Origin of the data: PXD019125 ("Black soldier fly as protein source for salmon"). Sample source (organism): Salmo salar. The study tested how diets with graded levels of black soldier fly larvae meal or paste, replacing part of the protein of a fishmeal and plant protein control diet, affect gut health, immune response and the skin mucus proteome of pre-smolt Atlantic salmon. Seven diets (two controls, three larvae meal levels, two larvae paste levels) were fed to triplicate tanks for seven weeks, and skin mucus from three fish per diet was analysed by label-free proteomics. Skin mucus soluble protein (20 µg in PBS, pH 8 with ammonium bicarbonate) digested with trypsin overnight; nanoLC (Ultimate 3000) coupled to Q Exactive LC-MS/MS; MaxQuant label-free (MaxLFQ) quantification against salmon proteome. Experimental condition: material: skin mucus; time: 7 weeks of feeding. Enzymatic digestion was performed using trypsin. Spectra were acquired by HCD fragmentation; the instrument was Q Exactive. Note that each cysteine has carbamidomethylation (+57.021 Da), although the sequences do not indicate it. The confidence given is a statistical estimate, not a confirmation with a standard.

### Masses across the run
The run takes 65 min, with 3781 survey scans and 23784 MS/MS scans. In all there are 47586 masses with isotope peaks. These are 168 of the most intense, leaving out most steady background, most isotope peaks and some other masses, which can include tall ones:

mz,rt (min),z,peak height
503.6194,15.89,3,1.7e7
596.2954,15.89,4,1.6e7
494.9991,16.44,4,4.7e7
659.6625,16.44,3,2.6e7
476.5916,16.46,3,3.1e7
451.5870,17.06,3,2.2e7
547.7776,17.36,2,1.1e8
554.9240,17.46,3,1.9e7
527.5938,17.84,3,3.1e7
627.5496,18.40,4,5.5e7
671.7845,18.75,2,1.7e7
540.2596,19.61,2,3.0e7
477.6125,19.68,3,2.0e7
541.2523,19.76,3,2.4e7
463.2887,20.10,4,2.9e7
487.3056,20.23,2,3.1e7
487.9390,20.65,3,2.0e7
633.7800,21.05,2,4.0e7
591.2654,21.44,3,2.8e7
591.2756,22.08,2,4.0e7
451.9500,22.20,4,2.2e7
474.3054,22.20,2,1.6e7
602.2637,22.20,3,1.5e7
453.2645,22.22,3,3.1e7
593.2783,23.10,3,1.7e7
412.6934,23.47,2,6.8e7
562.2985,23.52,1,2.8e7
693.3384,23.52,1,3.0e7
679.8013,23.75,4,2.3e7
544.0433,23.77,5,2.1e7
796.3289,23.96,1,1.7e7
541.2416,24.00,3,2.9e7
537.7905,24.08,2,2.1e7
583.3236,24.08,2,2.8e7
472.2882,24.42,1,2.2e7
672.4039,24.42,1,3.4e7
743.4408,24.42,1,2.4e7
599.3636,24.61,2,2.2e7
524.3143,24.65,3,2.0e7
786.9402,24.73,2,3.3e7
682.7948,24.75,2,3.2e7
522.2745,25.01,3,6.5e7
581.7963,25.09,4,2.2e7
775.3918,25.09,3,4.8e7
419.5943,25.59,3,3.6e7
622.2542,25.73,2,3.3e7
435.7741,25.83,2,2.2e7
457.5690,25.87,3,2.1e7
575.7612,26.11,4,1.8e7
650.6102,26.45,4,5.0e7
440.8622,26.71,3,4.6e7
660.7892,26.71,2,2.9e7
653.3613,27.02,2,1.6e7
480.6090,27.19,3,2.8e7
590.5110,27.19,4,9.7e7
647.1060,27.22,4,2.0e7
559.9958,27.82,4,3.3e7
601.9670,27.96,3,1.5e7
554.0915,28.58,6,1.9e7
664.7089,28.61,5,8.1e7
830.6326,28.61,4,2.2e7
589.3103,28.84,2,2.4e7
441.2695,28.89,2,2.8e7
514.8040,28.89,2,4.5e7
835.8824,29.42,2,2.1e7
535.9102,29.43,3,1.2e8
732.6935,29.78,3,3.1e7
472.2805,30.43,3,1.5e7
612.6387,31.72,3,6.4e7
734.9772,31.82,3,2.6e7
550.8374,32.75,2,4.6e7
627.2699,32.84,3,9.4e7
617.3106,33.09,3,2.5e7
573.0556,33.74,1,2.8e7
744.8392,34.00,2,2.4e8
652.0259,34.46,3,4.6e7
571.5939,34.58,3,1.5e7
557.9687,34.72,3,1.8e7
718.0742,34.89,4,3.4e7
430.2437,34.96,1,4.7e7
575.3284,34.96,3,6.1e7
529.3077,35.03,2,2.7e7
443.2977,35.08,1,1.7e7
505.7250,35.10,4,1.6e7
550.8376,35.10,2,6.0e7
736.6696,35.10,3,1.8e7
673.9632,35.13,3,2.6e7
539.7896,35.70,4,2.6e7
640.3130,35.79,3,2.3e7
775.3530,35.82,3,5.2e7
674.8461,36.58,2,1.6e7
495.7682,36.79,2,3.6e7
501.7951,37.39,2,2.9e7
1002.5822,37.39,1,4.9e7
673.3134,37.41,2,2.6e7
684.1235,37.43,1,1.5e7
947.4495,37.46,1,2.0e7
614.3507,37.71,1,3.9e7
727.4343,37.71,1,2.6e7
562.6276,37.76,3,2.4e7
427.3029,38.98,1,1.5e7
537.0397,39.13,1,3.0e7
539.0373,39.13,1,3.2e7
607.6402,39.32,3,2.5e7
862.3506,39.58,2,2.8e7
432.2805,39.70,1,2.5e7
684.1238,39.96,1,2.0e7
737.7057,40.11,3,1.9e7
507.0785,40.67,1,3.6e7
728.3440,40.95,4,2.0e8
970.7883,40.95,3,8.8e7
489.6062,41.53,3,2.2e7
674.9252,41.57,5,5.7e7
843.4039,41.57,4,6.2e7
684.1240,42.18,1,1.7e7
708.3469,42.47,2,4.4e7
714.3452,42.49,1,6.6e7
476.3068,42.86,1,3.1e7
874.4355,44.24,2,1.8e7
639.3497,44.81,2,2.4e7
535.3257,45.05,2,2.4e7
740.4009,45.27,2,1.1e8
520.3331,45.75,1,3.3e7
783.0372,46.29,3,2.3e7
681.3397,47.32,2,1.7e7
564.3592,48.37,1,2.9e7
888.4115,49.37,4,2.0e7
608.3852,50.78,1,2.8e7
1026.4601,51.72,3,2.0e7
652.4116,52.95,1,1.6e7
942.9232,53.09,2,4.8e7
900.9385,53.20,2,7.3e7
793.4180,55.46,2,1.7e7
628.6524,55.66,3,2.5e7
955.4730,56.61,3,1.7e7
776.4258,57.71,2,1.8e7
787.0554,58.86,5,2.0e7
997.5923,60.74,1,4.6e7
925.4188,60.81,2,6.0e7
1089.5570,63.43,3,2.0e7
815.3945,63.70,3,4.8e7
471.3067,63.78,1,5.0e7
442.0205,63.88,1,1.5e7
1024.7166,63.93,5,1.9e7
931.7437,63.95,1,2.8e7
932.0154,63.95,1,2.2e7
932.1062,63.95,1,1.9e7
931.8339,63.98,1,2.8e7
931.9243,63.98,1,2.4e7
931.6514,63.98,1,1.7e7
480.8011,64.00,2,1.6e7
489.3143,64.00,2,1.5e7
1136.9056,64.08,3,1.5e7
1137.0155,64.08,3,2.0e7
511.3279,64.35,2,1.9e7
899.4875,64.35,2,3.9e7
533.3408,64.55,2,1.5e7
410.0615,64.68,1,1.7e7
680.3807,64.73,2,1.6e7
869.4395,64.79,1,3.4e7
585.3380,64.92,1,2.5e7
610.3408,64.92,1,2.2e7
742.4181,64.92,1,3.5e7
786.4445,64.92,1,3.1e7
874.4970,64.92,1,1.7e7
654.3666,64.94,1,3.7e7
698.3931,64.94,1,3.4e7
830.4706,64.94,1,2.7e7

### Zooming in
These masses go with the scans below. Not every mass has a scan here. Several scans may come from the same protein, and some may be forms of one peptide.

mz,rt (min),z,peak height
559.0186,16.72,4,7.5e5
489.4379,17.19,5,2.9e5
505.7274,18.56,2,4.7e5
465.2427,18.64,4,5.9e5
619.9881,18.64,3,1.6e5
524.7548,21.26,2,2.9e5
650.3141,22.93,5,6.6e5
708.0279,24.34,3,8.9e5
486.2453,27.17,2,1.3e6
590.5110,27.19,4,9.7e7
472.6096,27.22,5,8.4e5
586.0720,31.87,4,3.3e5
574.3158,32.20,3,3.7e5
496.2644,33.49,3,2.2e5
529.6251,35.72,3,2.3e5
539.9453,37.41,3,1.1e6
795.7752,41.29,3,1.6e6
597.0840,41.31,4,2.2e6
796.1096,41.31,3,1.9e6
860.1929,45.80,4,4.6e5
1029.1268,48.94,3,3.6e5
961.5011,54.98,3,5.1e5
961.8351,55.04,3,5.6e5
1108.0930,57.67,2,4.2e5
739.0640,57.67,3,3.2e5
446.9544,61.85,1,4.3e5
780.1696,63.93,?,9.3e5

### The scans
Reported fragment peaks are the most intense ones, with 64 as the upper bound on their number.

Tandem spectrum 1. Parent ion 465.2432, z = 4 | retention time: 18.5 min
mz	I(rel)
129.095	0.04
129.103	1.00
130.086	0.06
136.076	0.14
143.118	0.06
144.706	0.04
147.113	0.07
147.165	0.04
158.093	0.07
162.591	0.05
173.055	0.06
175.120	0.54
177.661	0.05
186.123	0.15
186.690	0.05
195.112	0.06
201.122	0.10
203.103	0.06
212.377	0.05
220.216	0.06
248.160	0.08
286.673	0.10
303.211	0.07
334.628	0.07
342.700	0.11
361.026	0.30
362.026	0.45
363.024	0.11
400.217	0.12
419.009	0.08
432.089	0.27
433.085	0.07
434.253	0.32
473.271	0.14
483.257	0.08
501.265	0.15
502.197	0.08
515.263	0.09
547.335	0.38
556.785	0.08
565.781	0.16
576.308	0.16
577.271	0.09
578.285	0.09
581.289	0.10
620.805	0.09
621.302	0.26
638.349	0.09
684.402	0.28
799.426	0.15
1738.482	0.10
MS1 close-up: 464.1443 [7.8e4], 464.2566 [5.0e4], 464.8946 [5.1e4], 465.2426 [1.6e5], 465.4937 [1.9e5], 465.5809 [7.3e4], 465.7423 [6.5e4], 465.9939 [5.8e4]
Peaks accounted for:
mz,ion
175.120,y(1)
303.211,y(2)
434.253,y(3)
547.335,y(4)
684.402,y(5)
342.700,y(5)++
799.426,y(6)
515.263,y(8)++
565.781,y(9)++
400.217,b(4)
501.265,b(5)
158.093,y(1)-NH3
556.785,y(9)-H2O++
620.805,y(10)-H2O++
621.302,y(10)-NH3++
483.257,b(5)-H2O
129.103,a(2)
473.271,a(5)
186.123,int. GK
201.122,int. TV
203.103,int. TT
Peptide: VGKDTVQTTEDHIMKR
Match probability: 0.99
Competing matches: n/a
Protein: Vinculin (LOC106589883, A0A1S3Q8Q1)

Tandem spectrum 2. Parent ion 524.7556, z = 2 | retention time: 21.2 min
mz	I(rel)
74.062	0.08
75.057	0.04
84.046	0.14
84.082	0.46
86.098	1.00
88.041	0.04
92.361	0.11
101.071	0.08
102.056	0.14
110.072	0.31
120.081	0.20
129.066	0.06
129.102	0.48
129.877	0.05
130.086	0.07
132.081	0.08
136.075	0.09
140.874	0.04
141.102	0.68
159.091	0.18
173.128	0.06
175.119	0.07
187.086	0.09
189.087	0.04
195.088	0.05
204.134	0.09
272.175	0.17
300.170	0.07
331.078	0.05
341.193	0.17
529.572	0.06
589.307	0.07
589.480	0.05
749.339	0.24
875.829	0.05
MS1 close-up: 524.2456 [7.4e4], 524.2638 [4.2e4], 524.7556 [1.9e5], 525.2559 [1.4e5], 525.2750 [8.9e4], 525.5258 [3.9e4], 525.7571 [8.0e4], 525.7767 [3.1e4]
Peaks accounted for:
mz,ion
204.134,y(2)
341.193,y(3)
589.307,y(5)
749.339,y(6)
300.170,b(2)
129.102,y(1)-H2O
130.086,y(1)-NH3
272.175,a(2)
195.088,int. HG
84.082,Imm-K-NH3
86.098,Imm-L/I
110.072,Imm-H
120.081,Imm-F
159.091,Imm-W
Peptide: LWCTFHGK
Match probability: 0.70
Competing matches: n/a
Protein: aldose reductase (ALDR, B5X9C6), if the peptide is right

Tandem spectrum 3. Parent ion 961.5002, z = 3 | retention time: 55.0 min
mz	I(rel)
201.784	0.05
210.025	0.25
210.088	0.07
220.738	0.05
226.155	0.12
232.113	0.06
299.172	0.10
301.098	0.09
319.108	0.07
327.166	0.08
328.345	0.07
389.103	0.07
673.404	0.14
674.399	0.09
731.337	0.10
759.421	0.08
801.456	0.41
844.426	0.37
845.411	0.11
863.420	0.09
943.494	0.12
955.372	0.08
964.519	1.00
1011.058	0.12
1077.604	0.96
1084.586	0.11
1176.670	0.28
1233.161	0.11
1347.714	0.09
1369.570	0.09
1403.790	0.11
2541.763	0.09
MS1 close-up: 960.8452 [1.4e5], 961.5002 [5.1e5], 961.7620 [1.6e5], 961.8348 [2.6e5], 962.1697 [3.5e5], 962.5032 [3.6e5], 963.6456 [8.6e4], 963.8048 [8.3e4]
Peaks accounted for:
mz,ion
673.404,y(6)
801.456,y(7)
964.519,y(8)
1077.604,y(9)
1176.670,y(10)
1403.790,y(13)
1233.161,y(22)++
319.108,b(3)
301.098,b(3)-H2O
731.337,b(13)-H2O++
226.155,int. PK
299.172,int. GQL
Peptide: ASCVFGQLPKFEDGGLVLYQSNAILR
Match probability: 0.90
Competing matches: n/a
Protein: Glutathione S-transferase (GSTP1, B5XGZ2)

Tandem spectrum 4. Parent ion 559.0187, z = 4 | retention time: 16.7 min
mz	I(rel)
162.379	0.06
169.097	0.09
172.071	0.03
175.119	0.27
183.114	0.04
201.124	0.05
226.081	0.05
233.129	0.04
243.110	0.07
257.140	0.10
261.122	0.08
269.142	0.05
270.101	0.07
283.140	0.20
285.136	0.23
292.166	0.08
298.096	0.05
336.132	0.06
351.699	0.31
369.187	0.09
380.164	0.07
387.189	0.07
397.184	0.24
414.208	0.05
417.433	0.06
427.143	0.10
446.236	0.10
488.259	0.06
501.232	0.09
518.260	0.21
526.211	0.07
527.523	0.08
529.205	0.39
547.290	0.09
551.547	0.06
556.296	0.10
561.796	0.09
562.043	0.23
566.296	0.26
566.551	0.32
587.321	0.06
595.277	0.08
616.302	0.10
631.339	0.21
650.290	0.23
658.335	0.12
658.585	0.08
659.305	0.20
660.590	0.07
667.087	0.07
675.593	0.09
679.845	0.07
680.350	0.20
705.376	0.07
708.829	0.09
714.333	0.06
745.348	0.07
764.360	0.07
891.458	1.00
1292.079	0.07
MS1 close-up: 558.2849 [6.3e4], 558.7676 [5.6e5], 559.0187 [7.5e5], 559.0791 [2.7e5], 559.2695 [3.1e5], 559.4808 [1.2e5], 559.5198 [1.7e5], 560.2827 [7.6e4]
Peaks accounted for:
mz,ion
518.260,y(4)
631.339,y(5)
891.458,y(7)
446.236,y(7)++
659.305,y(10)++
708.829,y(11)++
292.166,b(2)
387.189,y(3)-NH3
501.232,y(4)-NH3
650.290,y(10)-H2O++
764.360,y(12)-NH3++
556.296,b(5)-H2O
283.140,int. PAN
397.184,int. PANN
427.143,int. ECH
526.211,int. VECH
745.348,int. PYLNQE
Peptide: YKPANNQVECHPYLNQEK selected as M+1
Match probability: 0.90
Competing matches: n/a
Protein: aldose reductase (ALDR, B5X9C6)

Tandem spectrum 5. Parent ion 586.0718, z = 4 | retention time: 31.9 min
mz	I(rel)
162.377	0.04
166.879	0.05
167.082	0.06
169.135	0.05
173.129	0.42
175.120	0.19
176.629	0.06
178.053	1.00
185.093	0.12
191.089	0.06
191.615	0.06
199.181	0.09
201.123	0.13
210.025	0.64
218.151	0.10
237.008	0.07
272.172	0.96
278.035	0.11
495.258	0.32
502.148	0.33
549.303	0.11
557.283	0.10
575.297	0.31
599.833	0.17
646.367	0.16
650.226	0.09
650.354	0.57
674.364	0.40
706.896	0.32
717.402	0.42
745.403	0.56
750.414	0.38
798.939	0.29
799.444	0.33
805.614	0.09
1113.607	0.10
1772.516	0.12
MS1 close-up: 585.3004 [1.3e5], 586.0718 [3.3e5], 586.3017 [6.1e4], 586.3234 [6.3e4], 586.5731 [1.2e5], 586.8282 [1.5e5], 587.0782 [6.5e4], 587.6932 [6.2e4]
Peaks accounted for:
mz,ion
175.120,y(1)
272.172,y(2)
549.303,y(10)++
599.833,y(11)++
650.354,y(12)++
706.896,y(13)++
750.414,y(14)++
798.939,y(15)++
575.297,b(5)
674.364,b(6)
745.403,b(7)
557.283,b(5)-H2O
646.367,a(6)
717.402,a(7)
167.082,int. PS-H2O
173.129,int. SL-CO
185.093,int. PS
201.123,int. SL
799.444,y(15)++ iso1
Peptide: SRPFSVAPSLTTTTALGPREPR
Match probability: 0.90
Competing matches: n/a
Protein: LIM domain and actin-binding protein 1 isoform X1 (LOC106565453, A0A1S3LC69)

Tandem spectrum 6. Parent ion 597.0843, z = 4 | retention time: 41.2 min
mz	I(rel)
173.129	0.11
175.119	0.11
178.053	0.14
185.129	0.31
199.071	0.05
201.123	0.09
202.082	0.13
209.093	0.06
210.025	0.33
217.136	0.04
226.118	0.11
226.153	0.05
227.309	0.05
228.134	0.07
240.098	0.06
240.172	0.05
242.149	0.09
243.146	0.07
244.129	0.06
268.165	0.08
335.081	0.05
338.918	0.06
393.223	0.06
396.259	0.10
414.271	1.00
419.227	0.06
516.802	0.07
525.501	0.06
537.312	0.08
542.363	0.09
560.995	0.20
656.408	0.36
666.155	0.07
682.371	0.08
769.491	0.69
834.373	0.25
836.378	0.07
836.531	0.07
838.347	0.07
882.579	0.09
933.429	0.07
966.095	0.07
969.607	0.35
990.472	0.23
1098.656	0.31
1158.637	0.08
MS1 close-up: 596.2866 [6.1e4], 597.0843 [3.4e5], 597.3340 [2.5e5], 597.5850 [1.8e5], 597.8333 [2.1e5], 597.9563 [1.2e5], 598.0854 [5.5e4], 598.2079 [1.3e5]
Peaks accounted for:
mz,ion
414.271,y(4)
542.363,y(5)
656.408,y(6)
769.491,y(7)
882.579,y(8)
969.607,y(9)
1098.656,y(10)
682.371,y(18)+++
185.129,b(2)
242.149,b(3)
396.259,y(4)-H2O
173.129,int. SI-CO
201.123,int. SI
202.082,int. SN
226.153,int. KP
228.134,int. LN
243.146,int. NK
244.129,int. KD
268.165,int. PGL
Peptide: AIGVSNFNKDQIESILNKPGLK
Match probability: 0.90
Competing matches: n/a
Protein: aldose reductase (ALDR, B5X9C6)

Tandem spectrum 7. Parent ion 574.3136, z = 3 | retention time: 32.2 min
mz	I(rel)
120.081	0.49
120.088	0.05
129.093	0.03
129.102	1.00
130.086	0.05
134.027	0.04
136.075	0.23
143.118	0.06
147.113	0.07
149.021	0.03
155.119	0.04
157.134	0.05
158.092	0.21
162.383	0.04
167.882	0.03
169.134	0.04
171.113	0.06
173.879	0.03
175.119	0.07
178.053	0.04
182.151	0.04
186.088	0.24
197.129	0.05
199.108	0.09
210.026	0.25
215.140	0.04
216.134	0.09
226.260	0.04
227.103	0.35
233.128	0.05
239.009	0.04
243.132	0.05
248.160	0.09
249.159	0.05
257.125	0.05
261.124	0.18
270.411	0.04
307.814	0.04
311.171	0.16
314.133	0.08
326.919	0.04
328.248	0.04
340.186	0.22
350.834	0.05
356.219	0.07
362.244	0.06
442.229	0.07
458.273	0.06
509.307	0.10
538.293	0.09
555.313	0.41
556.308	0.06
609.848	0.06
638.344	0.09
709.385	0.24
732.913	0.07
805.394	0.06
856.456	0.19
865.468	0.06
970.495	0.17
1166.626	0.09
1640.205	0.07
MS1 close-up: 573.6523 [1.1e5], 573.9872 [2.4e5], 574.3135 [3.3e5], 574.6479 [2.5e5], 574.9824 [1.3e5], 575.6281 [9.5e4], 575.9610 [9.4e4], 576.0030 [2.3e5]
Peaks accounted for:
mz,ion
147.113,y(1)
362.244,y(3)
509.307,y(4)
638.344,y(5)
709.385,y(6)
856.456,y(7)
970.495,y(8)
1166.626,y(10)
216.134,b(2)
442.229,b(4)
555.313,b(5)
865.468,b(8)
129.102,y(1)-H2O
130.086,y(1)-NH3
199.108,b(2)-NH3
538.293,b(5)-NH3
311.171,int. PVN
314.133,int. SPE
340.186,int. PEI
120.081,Imm-F
Peptide: KSPEIPVNFAEFSKK
Match probability: 0.99
Competing matches: n/a
Protein: High mobility group protein B3 (HMGB3, C0HBT7)

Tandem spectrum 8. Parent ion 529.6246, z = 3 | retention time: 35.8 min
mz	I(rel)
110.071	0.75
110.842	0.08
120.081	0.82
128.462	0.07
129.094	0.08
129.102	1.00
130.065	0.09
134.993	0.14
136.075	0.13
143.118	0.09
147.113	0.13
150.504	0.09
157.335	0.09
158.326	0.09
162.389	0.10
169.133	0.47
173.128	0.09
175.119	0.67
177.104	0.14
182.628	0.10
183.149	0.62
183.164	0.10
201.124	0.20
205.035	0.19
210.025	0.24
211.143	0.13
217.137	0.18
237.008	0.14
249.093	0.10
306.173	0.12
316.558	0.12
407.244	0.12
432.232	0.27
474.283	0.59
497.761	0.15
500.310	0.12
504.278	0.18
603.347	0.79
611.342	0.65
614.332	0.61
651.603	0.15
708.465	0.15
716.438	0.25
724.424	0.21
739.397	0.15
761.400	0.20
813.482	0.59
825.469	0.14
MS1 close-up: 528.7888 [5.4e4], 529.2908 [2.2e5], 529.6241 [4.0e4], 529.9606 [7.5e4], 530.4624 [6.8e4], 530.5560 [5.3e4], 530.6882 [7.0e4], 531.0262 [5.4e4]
Peaks accounted for:
mz,ion
175.119,y(1)
474.283,y(3)
611.342,y(4)
306.173,y(4)++
724.424,y(5)
825.469,y(6)
614.332,b(6)
761.400,b(7)
110.071,Imm-H
120.081,Imm-F
Peptide: IRTDAGFTLHWIR selected as M+1
Match probability: 0.99
Competing matches: n/a
Protein: Vinculin (LOC106589883, A0A1S3Q8Q1)

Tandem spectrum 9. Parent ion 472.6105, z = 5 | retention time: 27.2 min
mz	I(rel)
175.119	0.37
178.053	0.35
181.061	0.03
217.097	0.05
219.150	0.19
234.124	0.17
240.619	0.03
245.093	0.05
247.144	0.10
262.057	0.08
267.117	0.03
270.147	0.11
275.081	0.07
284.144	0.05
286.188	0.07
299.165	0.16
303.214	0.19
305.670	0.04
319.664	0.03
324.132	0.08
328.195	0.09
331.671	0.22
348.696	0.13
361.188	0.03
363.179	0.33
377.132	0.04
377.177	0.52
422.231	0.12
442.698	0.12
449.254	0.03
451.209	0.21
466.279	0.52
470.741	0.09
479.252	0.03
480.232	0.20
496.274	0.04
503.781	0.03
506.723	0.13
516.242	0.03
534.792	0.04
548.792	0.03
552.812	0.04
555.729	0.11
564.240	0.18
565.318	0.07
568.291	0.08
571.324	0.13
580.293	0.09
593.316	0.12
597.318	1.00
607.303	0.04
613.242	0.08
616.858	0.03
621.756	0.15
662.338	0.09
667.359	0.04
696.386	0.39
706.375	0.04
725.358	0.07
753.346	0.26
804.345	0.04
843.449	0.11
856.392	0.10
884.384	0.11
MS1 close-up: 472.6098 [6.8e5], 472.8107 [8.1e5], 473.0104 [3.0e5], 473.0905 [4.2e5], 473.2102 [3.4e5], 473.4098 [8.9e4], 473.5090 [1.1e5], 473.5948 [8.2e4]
Peaks accounted for:
mz,ion
175.119,y(1)
303.214,y(2)
466.279,y(3)
597.318,y(4)
299.165,y(4)++
696.386,y(5)
348.696,y(5)++
843.449,y(6)
422.231,y(6)++
479.252,y(7)++
324.132,b(3)
480.232,b(4)
240.619,b(4)++
593.316,b(5)
753.346,b(6)
377.177,b(6)++
884.384,b(7)
442.698,b(7)++
506.723,b(8)++
564.240,b(9)++
621.756,b(10)++
286.188,y(2)-NH3
449.254,y(3)-NH3
580.293,y(4)-NH3
470.741,y(7)-NH3++
555.729,b(9)-NH3++
613.242,b(10)-NH3++
565.318,a(5)
856.392,a(7)
219.150,int. FV-CO
247.144,int. FV
275.081,int. CN
361.188,int. NFV
Peptide: DAHRLCMQDDCNFVMYKR
Match probability: 0.75
Competing matches: n/a

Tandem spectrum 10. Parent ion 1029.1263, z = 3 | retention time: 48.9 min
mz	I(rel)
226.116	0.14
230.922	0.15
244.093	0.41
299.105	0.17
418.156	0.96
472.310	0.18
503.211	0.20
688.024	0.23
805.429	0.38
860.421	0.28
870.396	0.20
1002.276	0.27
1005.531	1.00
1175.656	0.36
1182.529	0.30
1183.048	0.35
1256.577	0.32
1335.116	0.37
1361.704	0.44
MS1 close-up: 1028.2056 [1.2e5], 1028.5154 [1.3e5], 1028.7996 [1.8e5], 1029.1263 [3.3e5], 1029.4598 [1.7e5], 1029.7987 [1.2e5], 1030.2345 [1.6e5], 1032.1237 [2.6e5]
Peaks accounted for:
mz,ion
805.429,y(6)
1005.531,y(8)
1175.656,y(10)
1361.704,y(12)
1182.529,y(21)++
418.156,b(4)
244.093,int. QD
Peptide: SSQDVGFWEGEEEGGEGEGLTVEEMIKR selected as M+1
Match probability: 0.60
Competing matches: n/a
Protein: LIM domain and actin-binding protein 1 isoform X1 (LOC106565453, A0A1S3LC69), if the peptide is right

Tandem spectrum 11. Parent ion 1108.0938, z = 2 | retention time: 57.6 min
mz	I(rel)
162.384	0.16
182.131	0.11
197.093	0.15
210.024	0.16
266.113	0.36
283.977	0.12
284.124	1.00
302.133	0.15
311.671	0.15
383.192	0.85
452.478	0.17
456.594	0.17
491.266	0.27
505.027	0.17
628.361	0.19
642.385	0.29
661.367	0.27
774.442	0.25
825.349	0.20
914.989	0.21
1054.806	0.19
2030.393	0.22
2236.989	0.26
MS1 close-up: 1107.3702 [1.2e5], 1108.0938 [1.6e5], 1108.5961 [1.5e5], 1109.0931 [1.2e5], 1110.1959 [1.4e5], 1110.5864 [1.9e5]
Peaks accounted for:
mz,ion
491.266,y(4)
661.367,y(6)
774.442,y(7)
302.133,b(3)
642.385,b(6)
197.093,b(2)-H2O
284.124,b(3)-H2O
383.192,b(4)-H2O
Peptide: [Acetyl]-ATSVKLNTGADMPILGLGTWK
Match probability: 0.90
Competing matches: n/a
Protein: aldose reductase (ALDR, B5X9C6)

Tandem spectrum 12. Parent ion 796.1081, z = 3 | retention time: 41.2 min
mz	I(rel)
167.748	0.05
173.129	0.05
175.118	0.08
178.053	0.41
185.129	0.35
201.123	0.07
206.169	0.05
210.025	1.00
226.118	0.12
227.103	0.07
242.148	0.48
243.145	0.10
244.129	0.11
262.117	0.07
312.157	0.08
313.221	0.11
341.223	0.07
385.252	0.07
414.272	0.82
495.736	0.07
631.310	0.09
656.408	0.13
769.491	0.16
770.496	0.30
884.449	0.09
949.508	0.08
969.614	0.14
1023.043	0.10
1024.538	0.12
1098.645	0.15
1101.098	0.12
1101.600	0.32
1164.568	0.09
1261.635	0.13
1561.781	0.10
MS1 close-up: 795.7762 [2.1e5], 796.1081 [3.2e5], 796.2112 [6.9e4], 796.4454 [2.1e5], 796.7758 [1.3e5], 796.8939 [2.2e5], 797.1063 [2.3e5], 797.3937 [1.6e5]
Peaks accounted for:
mz,ion
414.272,y(4)
656.408,y(6)
769.491,y(7)
385.252,y(7)++
969.614,y(9)
1098.645,y(10)
1023.043,y(18)++
1101.098,y(20)++
185.129,b(2)
242.148,b(3)
341.223,b(4)
313.221,a(4)
173.129,int. SI-CO
201.123,int. SI
243.145,int. NK
244.129,int. KD
262.117,int. NF
770.496,y(7) iso1
1101.600,y(20)++ iso1
Peptide: AIGVSNFNKDQIESILNKPGLK selected as M+1
Match probability: 0.85
Competing matches: n/a
Protein: aldose reductase (ALDR, B5X9C6)

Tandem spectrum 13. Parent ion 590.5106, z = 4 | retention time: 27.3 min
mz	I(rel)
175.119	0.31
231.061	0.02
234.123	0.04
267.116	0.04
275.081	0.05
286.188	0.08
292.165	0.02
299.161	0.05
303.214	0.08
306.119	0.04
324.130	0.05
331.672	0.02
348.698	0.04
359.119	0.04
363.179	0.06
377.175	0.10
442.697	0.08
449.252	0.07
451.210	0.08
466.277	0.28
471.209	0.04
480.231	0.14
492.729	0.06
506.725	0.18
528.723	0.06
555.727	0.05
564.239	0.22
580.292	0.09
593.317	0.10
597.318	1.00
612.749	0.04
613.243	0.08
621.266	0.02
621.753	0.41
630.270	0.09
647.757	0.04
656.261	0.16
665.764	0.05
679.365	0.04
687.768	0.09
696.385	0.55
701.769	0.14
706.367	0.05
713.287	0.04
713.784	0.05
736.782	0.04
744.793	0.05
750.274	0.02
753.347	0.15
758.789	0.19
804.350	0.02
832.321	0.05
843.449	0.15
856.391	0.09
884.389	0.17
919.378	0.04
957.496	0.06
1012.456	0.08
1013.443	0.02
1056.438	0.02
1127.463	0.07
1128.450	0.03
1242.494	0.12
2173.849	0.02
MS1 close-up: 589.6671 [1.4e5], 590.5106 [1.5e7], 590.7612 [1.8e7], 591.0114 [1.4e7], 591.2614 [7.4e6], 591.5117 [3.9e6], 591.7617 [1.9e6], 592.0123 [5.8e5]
Peaks accounted for:
mz,ion
175.119,y(1)
303.214,y(2)
466.277,y(3)
597.318,y(4)
299.161,y(4)++
696.385,y(5)
348.698,y(5)++
843.449,y(6)
957.496,y(7)
324.130,b(3)
480.231,b(4)
593.317,b(5)
753.347,b(6)
377.175,b(6)++
884.389,b(7)
442.697,b(7)++
506.725,b(8)++
1127.463,b(9)
564.239,b(9)++
1242.494,b(10)
621.753,b(10)++
701.769,b(11)++
758.789,b(12)++
832.321,b(13)++
286.188,y(2)-NH3
449.252,y(3)-NH3
580.292,y(4)-NH3
679.365,y(5)-NH3
306.119,b(3)-H2O
555.727,b(9)-NH3++
612.749,b(10)-H2O++
613.243,b(10)-NH3++
750.274,b(12)-NH3++
856.391,a(7)
231.061,int. DD
275.081,int. CN
292.165,int. YK
359.119,int. QDD
Peptide: DAHRLCMQDDCNFVMYKR
Match probability: 0.75
Competing matches: n/a

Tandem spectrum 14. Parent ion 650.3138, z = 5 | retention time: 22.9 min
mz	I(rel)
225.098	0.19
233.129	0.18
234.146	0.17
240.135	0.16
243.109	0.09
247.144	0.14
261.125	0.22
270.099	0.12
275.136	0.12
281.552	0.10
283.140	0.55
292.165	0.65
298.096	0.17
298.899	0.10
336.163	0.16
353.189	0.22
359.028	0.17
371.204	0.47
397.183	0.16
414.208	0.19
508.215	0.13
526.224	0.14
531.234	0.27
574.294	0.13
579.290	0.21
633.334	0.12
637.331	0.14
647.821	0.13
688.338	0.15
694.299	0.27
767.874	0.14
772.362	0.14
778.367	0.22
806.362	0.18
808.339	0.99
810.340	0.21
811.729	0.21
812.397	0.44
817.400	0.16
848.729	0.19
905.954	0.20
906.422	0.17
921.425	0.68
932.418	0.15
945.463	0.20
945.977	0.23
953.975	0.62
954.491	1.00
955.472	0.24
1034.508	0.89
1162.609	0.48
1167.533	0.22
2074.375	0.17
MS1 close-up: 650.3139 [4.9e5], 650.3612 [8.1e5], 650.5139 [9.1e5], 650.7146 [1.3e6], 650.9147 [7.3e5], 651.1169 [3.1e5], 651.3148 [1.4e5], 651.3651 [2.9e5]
Peaks accounted for:
mz,ion
234.146,y(2)
371.204,y(3)
531.234,y(4)
694.299,y(5)
808.339,y(6)
921.425,y(7)
1034.508,y(8)
1162.609,y(9)
953.975,y(15)++
778.367,y(18)+++
292.165,b(2)
574.294,b(5)
688.338,b(6)
353.189,y(3)-H2O
945.463,y(15)-NH3++
275.136,b(2)-NH3
336.163,b(6)-NH3++
906.422,b(15)-NH3++
225.098,int. HS
233.129,int. PY-CO
243.109,int. NQ
261.125,int. PY
283.140,int. PAN
298.096,int. CH
397.183,int. PANN
Peptide: YKPANNQVECHPYLNQEKLINYCHSK
Match probability: 0.99
Competing matches: n/a
Protein: aldose reductase (ALDR, B5X9C6)

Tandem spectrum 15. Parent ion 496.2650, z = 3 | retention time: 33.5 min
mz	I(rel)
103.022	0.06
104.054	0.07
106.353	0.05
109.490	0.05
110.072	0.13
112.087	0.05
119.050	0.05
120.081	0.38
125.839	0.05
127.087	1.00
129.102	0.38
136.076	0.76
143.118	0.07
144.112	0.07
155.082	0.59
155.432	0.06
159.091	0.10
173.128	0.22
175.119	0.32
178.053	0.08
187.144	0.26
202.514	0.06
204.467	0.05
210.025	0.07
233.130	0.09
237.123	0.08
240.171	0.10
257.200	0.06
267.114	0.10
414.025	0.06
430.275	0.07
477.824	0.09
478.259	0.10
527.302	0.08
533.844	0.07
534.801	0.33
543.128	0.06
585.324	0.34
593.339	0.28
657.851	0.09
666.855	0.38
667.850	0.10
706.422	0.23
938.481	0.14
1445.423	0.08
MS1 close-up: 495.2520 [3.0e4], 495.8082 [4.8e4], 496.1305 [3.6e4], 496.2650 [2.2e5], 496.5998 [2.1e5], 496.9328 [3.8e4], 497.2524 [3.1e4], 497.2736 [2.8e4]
Peaks accounted for:
mz,ion
175.119,y(1)
478.259,y(8)++
534.801,y(9)++
585.324,y(10)++
666.855,y(11)++
155.082,b(2)
527.302,y(5)-NH3
938.481,y(8)-NH3
657.851,y(11)-H2O++
127.087,a(2)
112.087,Imm-R-NH3
120.081,Imm-F
136.076,Imm-Y
Peptide: GPYTITYFGVRGR
Match probability: 0.90
Competing matches: n/a
Protein: Glutathione S-transferase (GSTP1, B5XGZ2)

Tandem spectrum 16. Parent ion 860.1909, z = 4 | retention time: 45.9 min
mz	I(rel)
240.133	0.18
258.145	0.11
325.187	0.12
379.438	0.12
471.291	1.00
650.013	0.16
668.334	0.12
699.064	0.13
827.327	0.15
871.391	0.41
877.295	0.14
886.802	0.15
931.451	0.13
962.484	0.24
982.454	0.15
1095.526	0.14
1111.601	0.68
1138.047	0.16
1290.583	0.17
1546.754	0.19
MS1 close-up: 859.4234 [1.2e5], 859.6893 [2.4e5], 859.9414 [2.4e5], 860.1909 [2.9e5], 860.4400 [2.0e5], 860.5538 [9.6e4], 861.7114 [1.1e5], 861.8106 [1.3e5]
Peaks accounted for:
mz,ion
471.291,y(4)
1111.601,y(10)
258.145,b(3)
240.133,b(3)-H2O
325.187,int. PNI
Peptide: GISVTAYSPLGSPDRPWAKPEDPSLLDDPNIK selected as M+2
Match probability: 0.60
Competing matches: n/a
Protein: aldose reductase (ALDR, B5X9C6), if the peptide is right

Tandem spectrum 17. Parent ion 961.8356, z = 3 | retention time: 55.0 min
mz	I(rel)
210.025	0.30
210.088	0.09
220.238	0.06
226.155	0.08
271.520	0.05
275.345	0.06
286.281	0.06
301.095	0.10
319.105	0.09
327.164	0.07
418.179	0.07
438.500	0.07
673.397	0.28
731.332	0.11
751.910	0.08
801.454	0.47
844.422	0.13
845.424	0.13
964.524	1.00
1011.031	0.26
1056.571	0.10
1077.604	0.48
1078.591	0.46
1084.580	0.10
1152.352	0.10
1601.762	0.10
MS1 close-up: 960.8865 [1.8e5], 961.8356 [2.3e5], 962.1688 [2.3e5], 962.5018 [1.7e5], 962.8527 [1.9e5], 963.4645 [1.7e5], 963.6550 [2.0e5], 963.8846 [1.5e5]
Peaks accounted for:
mz,ion
673.397,y(6)
801.454,y(7)
964.524,y(8)
1077.604,y(9)
319.105,b(3)
418.179,b(4)
301.095,b(3)-H2O
731.332,b(13)-H2O++
226.155,int. PK
Peptide: ASCVFGQLPKFEDGGLVLYQSNAILR selected as M+1
Match probability: 0.60
Competing matches: n/a
Protein: Glutathione S-transferase (GSTP1, B5XGZ2), if the peptide is right

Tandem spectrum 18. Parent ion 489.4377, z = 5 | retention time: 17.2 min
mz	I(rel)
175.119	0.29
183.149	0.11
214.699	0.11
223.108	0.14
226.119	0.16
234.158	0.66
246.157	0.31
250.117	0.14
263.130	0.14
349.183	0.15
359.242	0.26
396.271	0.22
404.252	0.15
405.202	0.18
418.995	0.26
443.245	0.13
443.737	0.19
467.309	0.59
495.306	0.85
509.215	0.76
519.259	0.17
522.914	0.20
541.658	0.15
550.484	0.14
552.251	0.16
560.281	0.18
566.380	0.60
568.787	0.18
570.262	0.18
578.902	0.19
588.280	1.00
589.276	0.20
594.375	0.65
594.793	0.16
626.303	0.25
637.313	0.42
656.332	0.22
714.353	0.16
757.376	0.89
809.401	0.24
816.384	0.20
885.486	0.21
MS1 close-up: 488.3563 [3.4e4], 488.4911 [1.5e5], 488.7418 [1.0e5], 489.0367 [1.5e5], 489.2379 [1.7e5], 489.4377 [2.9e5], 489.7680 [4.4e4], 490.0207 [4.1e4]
Peaks accounted for:
mz,ion
175.119,y(1)
349.183,y(3)
509.215,y(4)
637.313,y(5)
809.401,y(7)
405.202,y(7)++
578.902,y(14)+++
495.306,b(5)
594.375,b(6)
467.309,a(5)
566.380,a(6)
Peptide: AGRPIVICDKDDYETAKCSSR selected as M+2
Match probability: 0.90
Competing matches: n/a
Protein: glutamine--fructose-6-phosphate transaminase (isomerizing) (GFPT1, B5X3D1)

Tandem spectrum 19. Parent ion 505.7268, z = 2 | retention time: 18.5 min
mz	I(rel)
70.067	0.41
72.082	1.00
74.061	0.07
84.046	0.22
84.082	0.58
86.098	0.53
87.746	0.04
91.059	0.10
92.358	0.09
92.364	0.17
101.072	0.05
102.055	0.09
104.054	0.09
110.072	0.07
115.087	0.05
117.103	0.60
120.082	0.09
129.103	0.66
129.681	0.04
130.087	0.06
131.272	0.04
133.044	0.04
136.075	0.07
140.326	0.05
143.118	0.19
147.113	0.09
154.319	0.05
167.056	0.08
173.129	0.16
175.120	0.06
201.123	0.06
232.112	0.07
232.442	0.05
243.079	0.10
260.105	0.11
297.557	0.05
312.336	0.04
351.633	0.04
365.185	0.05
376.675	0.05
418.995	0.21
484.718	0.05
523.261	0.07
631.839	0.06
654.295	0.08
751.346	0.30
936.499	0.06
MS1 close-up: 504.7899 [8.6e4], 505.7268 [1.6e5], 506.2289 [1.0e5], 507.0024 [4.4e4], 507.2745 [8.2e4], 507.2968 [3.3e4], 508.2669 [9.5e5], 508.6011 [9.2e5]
Peaks accounted for:
mz,ion
147.113,y(1)
365.185,y(3)
523.261,y(5)
654.295,y(6)
751.346,y(7)
260.105,b(2)
129.103,y(1)-H2O
130.087,y(1)-NH3
232.112,a(2)
70.067,Imm-P
72.082,Imm-V
74.061,Imm-T
84.082,Imm-K-NH3
104.054,Imm-M
133.044,Imm-C(cam)
Peptide: VCPMTGSMK
Match probability: 0.99
Competing matches: n/a
Protein: aldose reductase (ALDR, B5X9C6)

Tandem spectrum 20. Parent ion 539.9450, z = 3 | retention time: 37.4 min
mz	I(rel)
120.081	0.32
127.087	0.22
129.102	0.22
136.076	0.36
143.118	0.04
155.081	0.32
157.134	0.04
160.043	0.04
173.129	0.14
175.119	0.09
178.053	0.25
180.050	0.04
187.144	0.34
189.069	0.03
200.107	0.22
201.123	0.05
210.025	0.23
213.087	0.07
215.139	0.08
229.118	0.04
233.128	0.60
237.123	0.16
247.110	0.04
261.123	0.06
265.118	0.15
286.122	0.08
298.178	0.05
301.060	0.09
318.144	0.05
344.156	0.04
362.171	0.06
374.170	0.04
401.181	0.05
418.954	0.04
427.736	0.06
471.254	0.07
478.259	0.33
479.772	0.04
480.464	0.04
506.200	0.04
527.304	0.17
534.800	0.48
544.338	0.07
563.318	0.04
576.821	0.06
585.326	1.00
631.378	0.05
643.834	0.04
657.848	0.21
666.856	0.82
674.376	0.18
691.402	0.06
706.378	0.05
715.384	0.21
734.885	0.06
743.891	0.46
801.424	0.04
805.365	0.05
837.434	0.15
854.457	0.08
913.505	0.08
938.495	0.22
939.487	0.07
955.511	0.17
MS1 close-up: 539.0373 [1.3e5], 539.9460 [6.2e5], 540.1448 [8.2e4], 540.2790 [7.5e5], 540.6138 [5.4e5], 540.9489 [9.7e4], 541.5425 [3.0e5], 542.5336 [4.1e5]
Compared with scan 15, the neutral mass is about 131.04 Da heavier. The peaks in common include scan 15's y(1), y(8)++, y(9)++, y(10)++ and y(11)++. Moved by the same mass: scan 15's b(2) to 286.122 (b(3) here).
Peaks accounted for:
mz,ion
175.119,y(1)
691.402,y(6)
854.457,y(7)
427.736,y(7)++
955.511,y(8)
478.259,y(8)++
534.800,y(9)++
585.326,y(10)++
666.856,y(11)++
715.384,y(12)++
743.891,y(13)++
189.069,b(2)
286.122,b(3)
527.304,y(5)-NH3
674.376,y(6)-NH3
837.434,y(7)-NH3
657.848,y(11)-H2O++
706.378,y(12)-H2O++
734.885,y(13)-H2O++
127.087,int. GP-CO
155.081,int. GP
187.144,int. TI-CO
215.139,int. TI
233.128,int. PY-CO
237.123,int. YT-CO
247.110,int. YT-H2O
261.123,int. PY
265.118,int. YT
318.144,int. GPY
362.171,int. PYT
120.081,Imm-F
136.076,Imm-Y
Peptide: MGPYTITYFGVRGR
Match probability: 0.99
Competing matches: n/a
Protein: Glutathione S-transferase (GSTP1, B5XGZ2)

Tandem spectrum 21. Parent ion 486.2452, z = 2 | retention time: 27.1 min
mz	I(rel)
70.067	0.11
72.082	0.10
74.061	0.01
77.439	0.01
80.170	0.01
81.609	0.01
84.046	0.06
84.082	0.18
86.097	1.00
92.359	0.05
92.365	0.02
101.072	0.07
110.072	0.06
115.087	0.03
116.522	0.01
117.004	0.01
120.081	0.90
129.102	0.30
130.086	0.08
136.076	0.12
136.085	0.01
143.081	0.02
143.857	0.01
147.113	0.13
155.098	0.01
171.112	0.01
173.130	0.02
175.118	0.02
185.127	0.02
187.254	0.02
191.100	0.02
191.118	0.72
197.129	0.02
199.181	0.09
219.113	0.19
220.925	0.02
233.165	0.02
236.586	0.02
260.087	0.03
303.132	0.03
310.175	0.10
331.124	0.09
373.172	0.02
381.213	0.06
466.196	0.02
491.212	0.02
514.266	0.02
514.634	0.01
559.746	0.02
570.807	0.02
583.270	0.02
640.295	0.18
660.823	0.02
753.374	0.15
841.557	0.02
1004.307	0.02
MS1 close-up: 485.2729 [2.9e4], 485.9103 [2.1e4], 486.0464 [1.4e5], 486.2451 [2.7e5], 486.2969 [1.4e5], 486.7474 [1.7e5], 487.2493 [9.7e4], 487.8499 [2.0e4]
Peaks accounted for:
mz,ion
147.113,y(1)
310.175,y(2)
381.213,y(3)
583.270,y(5)
640.295,y(6)
753.374,y(7)
219.113,b(2)
129.102,y(1)-H2O
130.086,y(1)-NH3
191.118,a(2)
171.112,int. LG
260.087,int. GSD
331.124,int. GSDA
373.172,int. LGSD
84.082,Imm-K-NH3
86.097,Imm-L/I
120.081,Imm-F
136.076,Imm-Y
Peptide: AFLGSDAYK
Match probability: 0.99
Competing matches: n/a
Protein: Glutathione S-transferase (GSTP1, B5XGZ2)

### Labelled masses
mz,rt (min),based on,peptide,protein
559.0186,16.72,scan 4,YKPANNQVECHPYLNQEK selected as M+1,ALDR
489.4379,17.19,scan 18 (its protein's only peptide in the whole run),AGRPIVICDKDDYETAKCSSR selected as M+2,GFPT1 (rests on one peptide)
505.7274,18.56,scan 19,VCPMTGSMK,ALDR
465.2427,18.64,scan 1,VGKDTVQTTEDHIMKR,Vinculin (A0A1S3Q8Q1)
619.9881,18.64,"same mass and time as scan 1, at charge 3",VGKDTVQTTEDHIMKR,Vinculin (A0A1S3Q8Q1)
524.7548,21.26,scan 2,LWCTFHGK (uncertain),"ALDR, if the peptide is right"
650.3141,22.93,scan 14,YKPANNQVECHPYLNQEKLINYCHSK,ALDR
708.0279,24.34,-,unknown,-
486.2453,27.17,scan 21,AFLGSDAYK,GSTP1
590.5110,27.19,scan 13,DAHRLCMQDDCNFVMYKR (uncertain),-
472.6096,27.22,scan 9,DAHRLCMQDDCNFVMYKR (uncertain),-
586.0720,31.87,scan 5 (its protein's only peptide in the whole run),SRPFSVAPSLTTTTALGPREPR,LIM domain and actin-binding protein 1 isoform X1 (A0A1S3LC69) (rests on one peptide)
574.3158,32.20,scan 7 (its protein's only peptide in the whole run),KSPEIPVNFAEFSKK,HMGB3 (rests on one peptide)
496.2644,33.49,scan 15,GPYTITYFGVRGR,GSTP1
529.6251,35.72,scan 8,IRTDAGFTLHWIR selected as M+1,Vinculin (A0A1S3Q8Q1)
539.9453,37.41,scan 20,MGPYTITYFGVRGR,GSTP1
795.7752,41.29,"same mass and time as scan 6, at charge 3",AIGVSNFNKDQIESILNKPGLK,ALDR
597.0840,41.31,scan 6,AIGVSNFNKDQIESILNKPGLK,ALDR
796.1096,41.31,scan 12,AIGVSNFNKDQIESILNKPGLK selected as M+1,ALDR
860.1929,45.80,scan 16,GISVTAYSPLGSPDRPWAKPEDPSLLDDPNIK selected as M+2 (uncertain),"ALDR, if the peptide is right"
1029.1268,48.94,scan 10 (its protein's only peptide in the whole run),SSQDVGFWEGEEEGGEGEGLTVEEMIKR selected as M+1 (uncertain),"LIM domain and actin-binding protein 1 isoform X1 (A0A1S3LC69), if the peptide is right (rests on one peptide)"
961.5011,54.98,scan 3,ASCVFGQLPKFEDGGLVLYQSNAILR,GSTP1
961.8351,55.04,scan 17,ASCVFGQLPKFEDGGLVLYQSNAILR selected as M+1 (uncertain),"GSTP1, if the peptide is right"
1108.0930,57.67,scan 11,[Acetyl]-ATSVKLNTGADMPILGLGTWK,ALDR
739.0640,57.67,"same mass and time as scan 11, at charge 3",[Acetyl]-ATSVKLNTGADMPILGLGTWK,ALDR
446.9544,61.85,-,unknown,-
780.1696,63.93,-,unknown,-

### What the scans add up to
- Scans 1 and 8: 2 peptides of Vinculin (LOC106589883, A0A1S3Q8Q1). These scans cover residues 57-72 and 1049-1061 of its 1067 residues.
- Scans 3, 15, 20 and 21: 4 peptides of Glutathione S-transferase (GSTP1, B5XGZ2). These scans cover residues 1-14, 46-71 and 190-198 of its 208 residues. Scan 17 may belong here too.
- Scans 4, 6, 11, 12, 14 and 19: 5 peptides of aldose reductase (ALDR, B5X9C6). These scans cover residues 2-22, 156-203 and 298-306 of its 316 residues. Scans 2 and 16 may belong here too.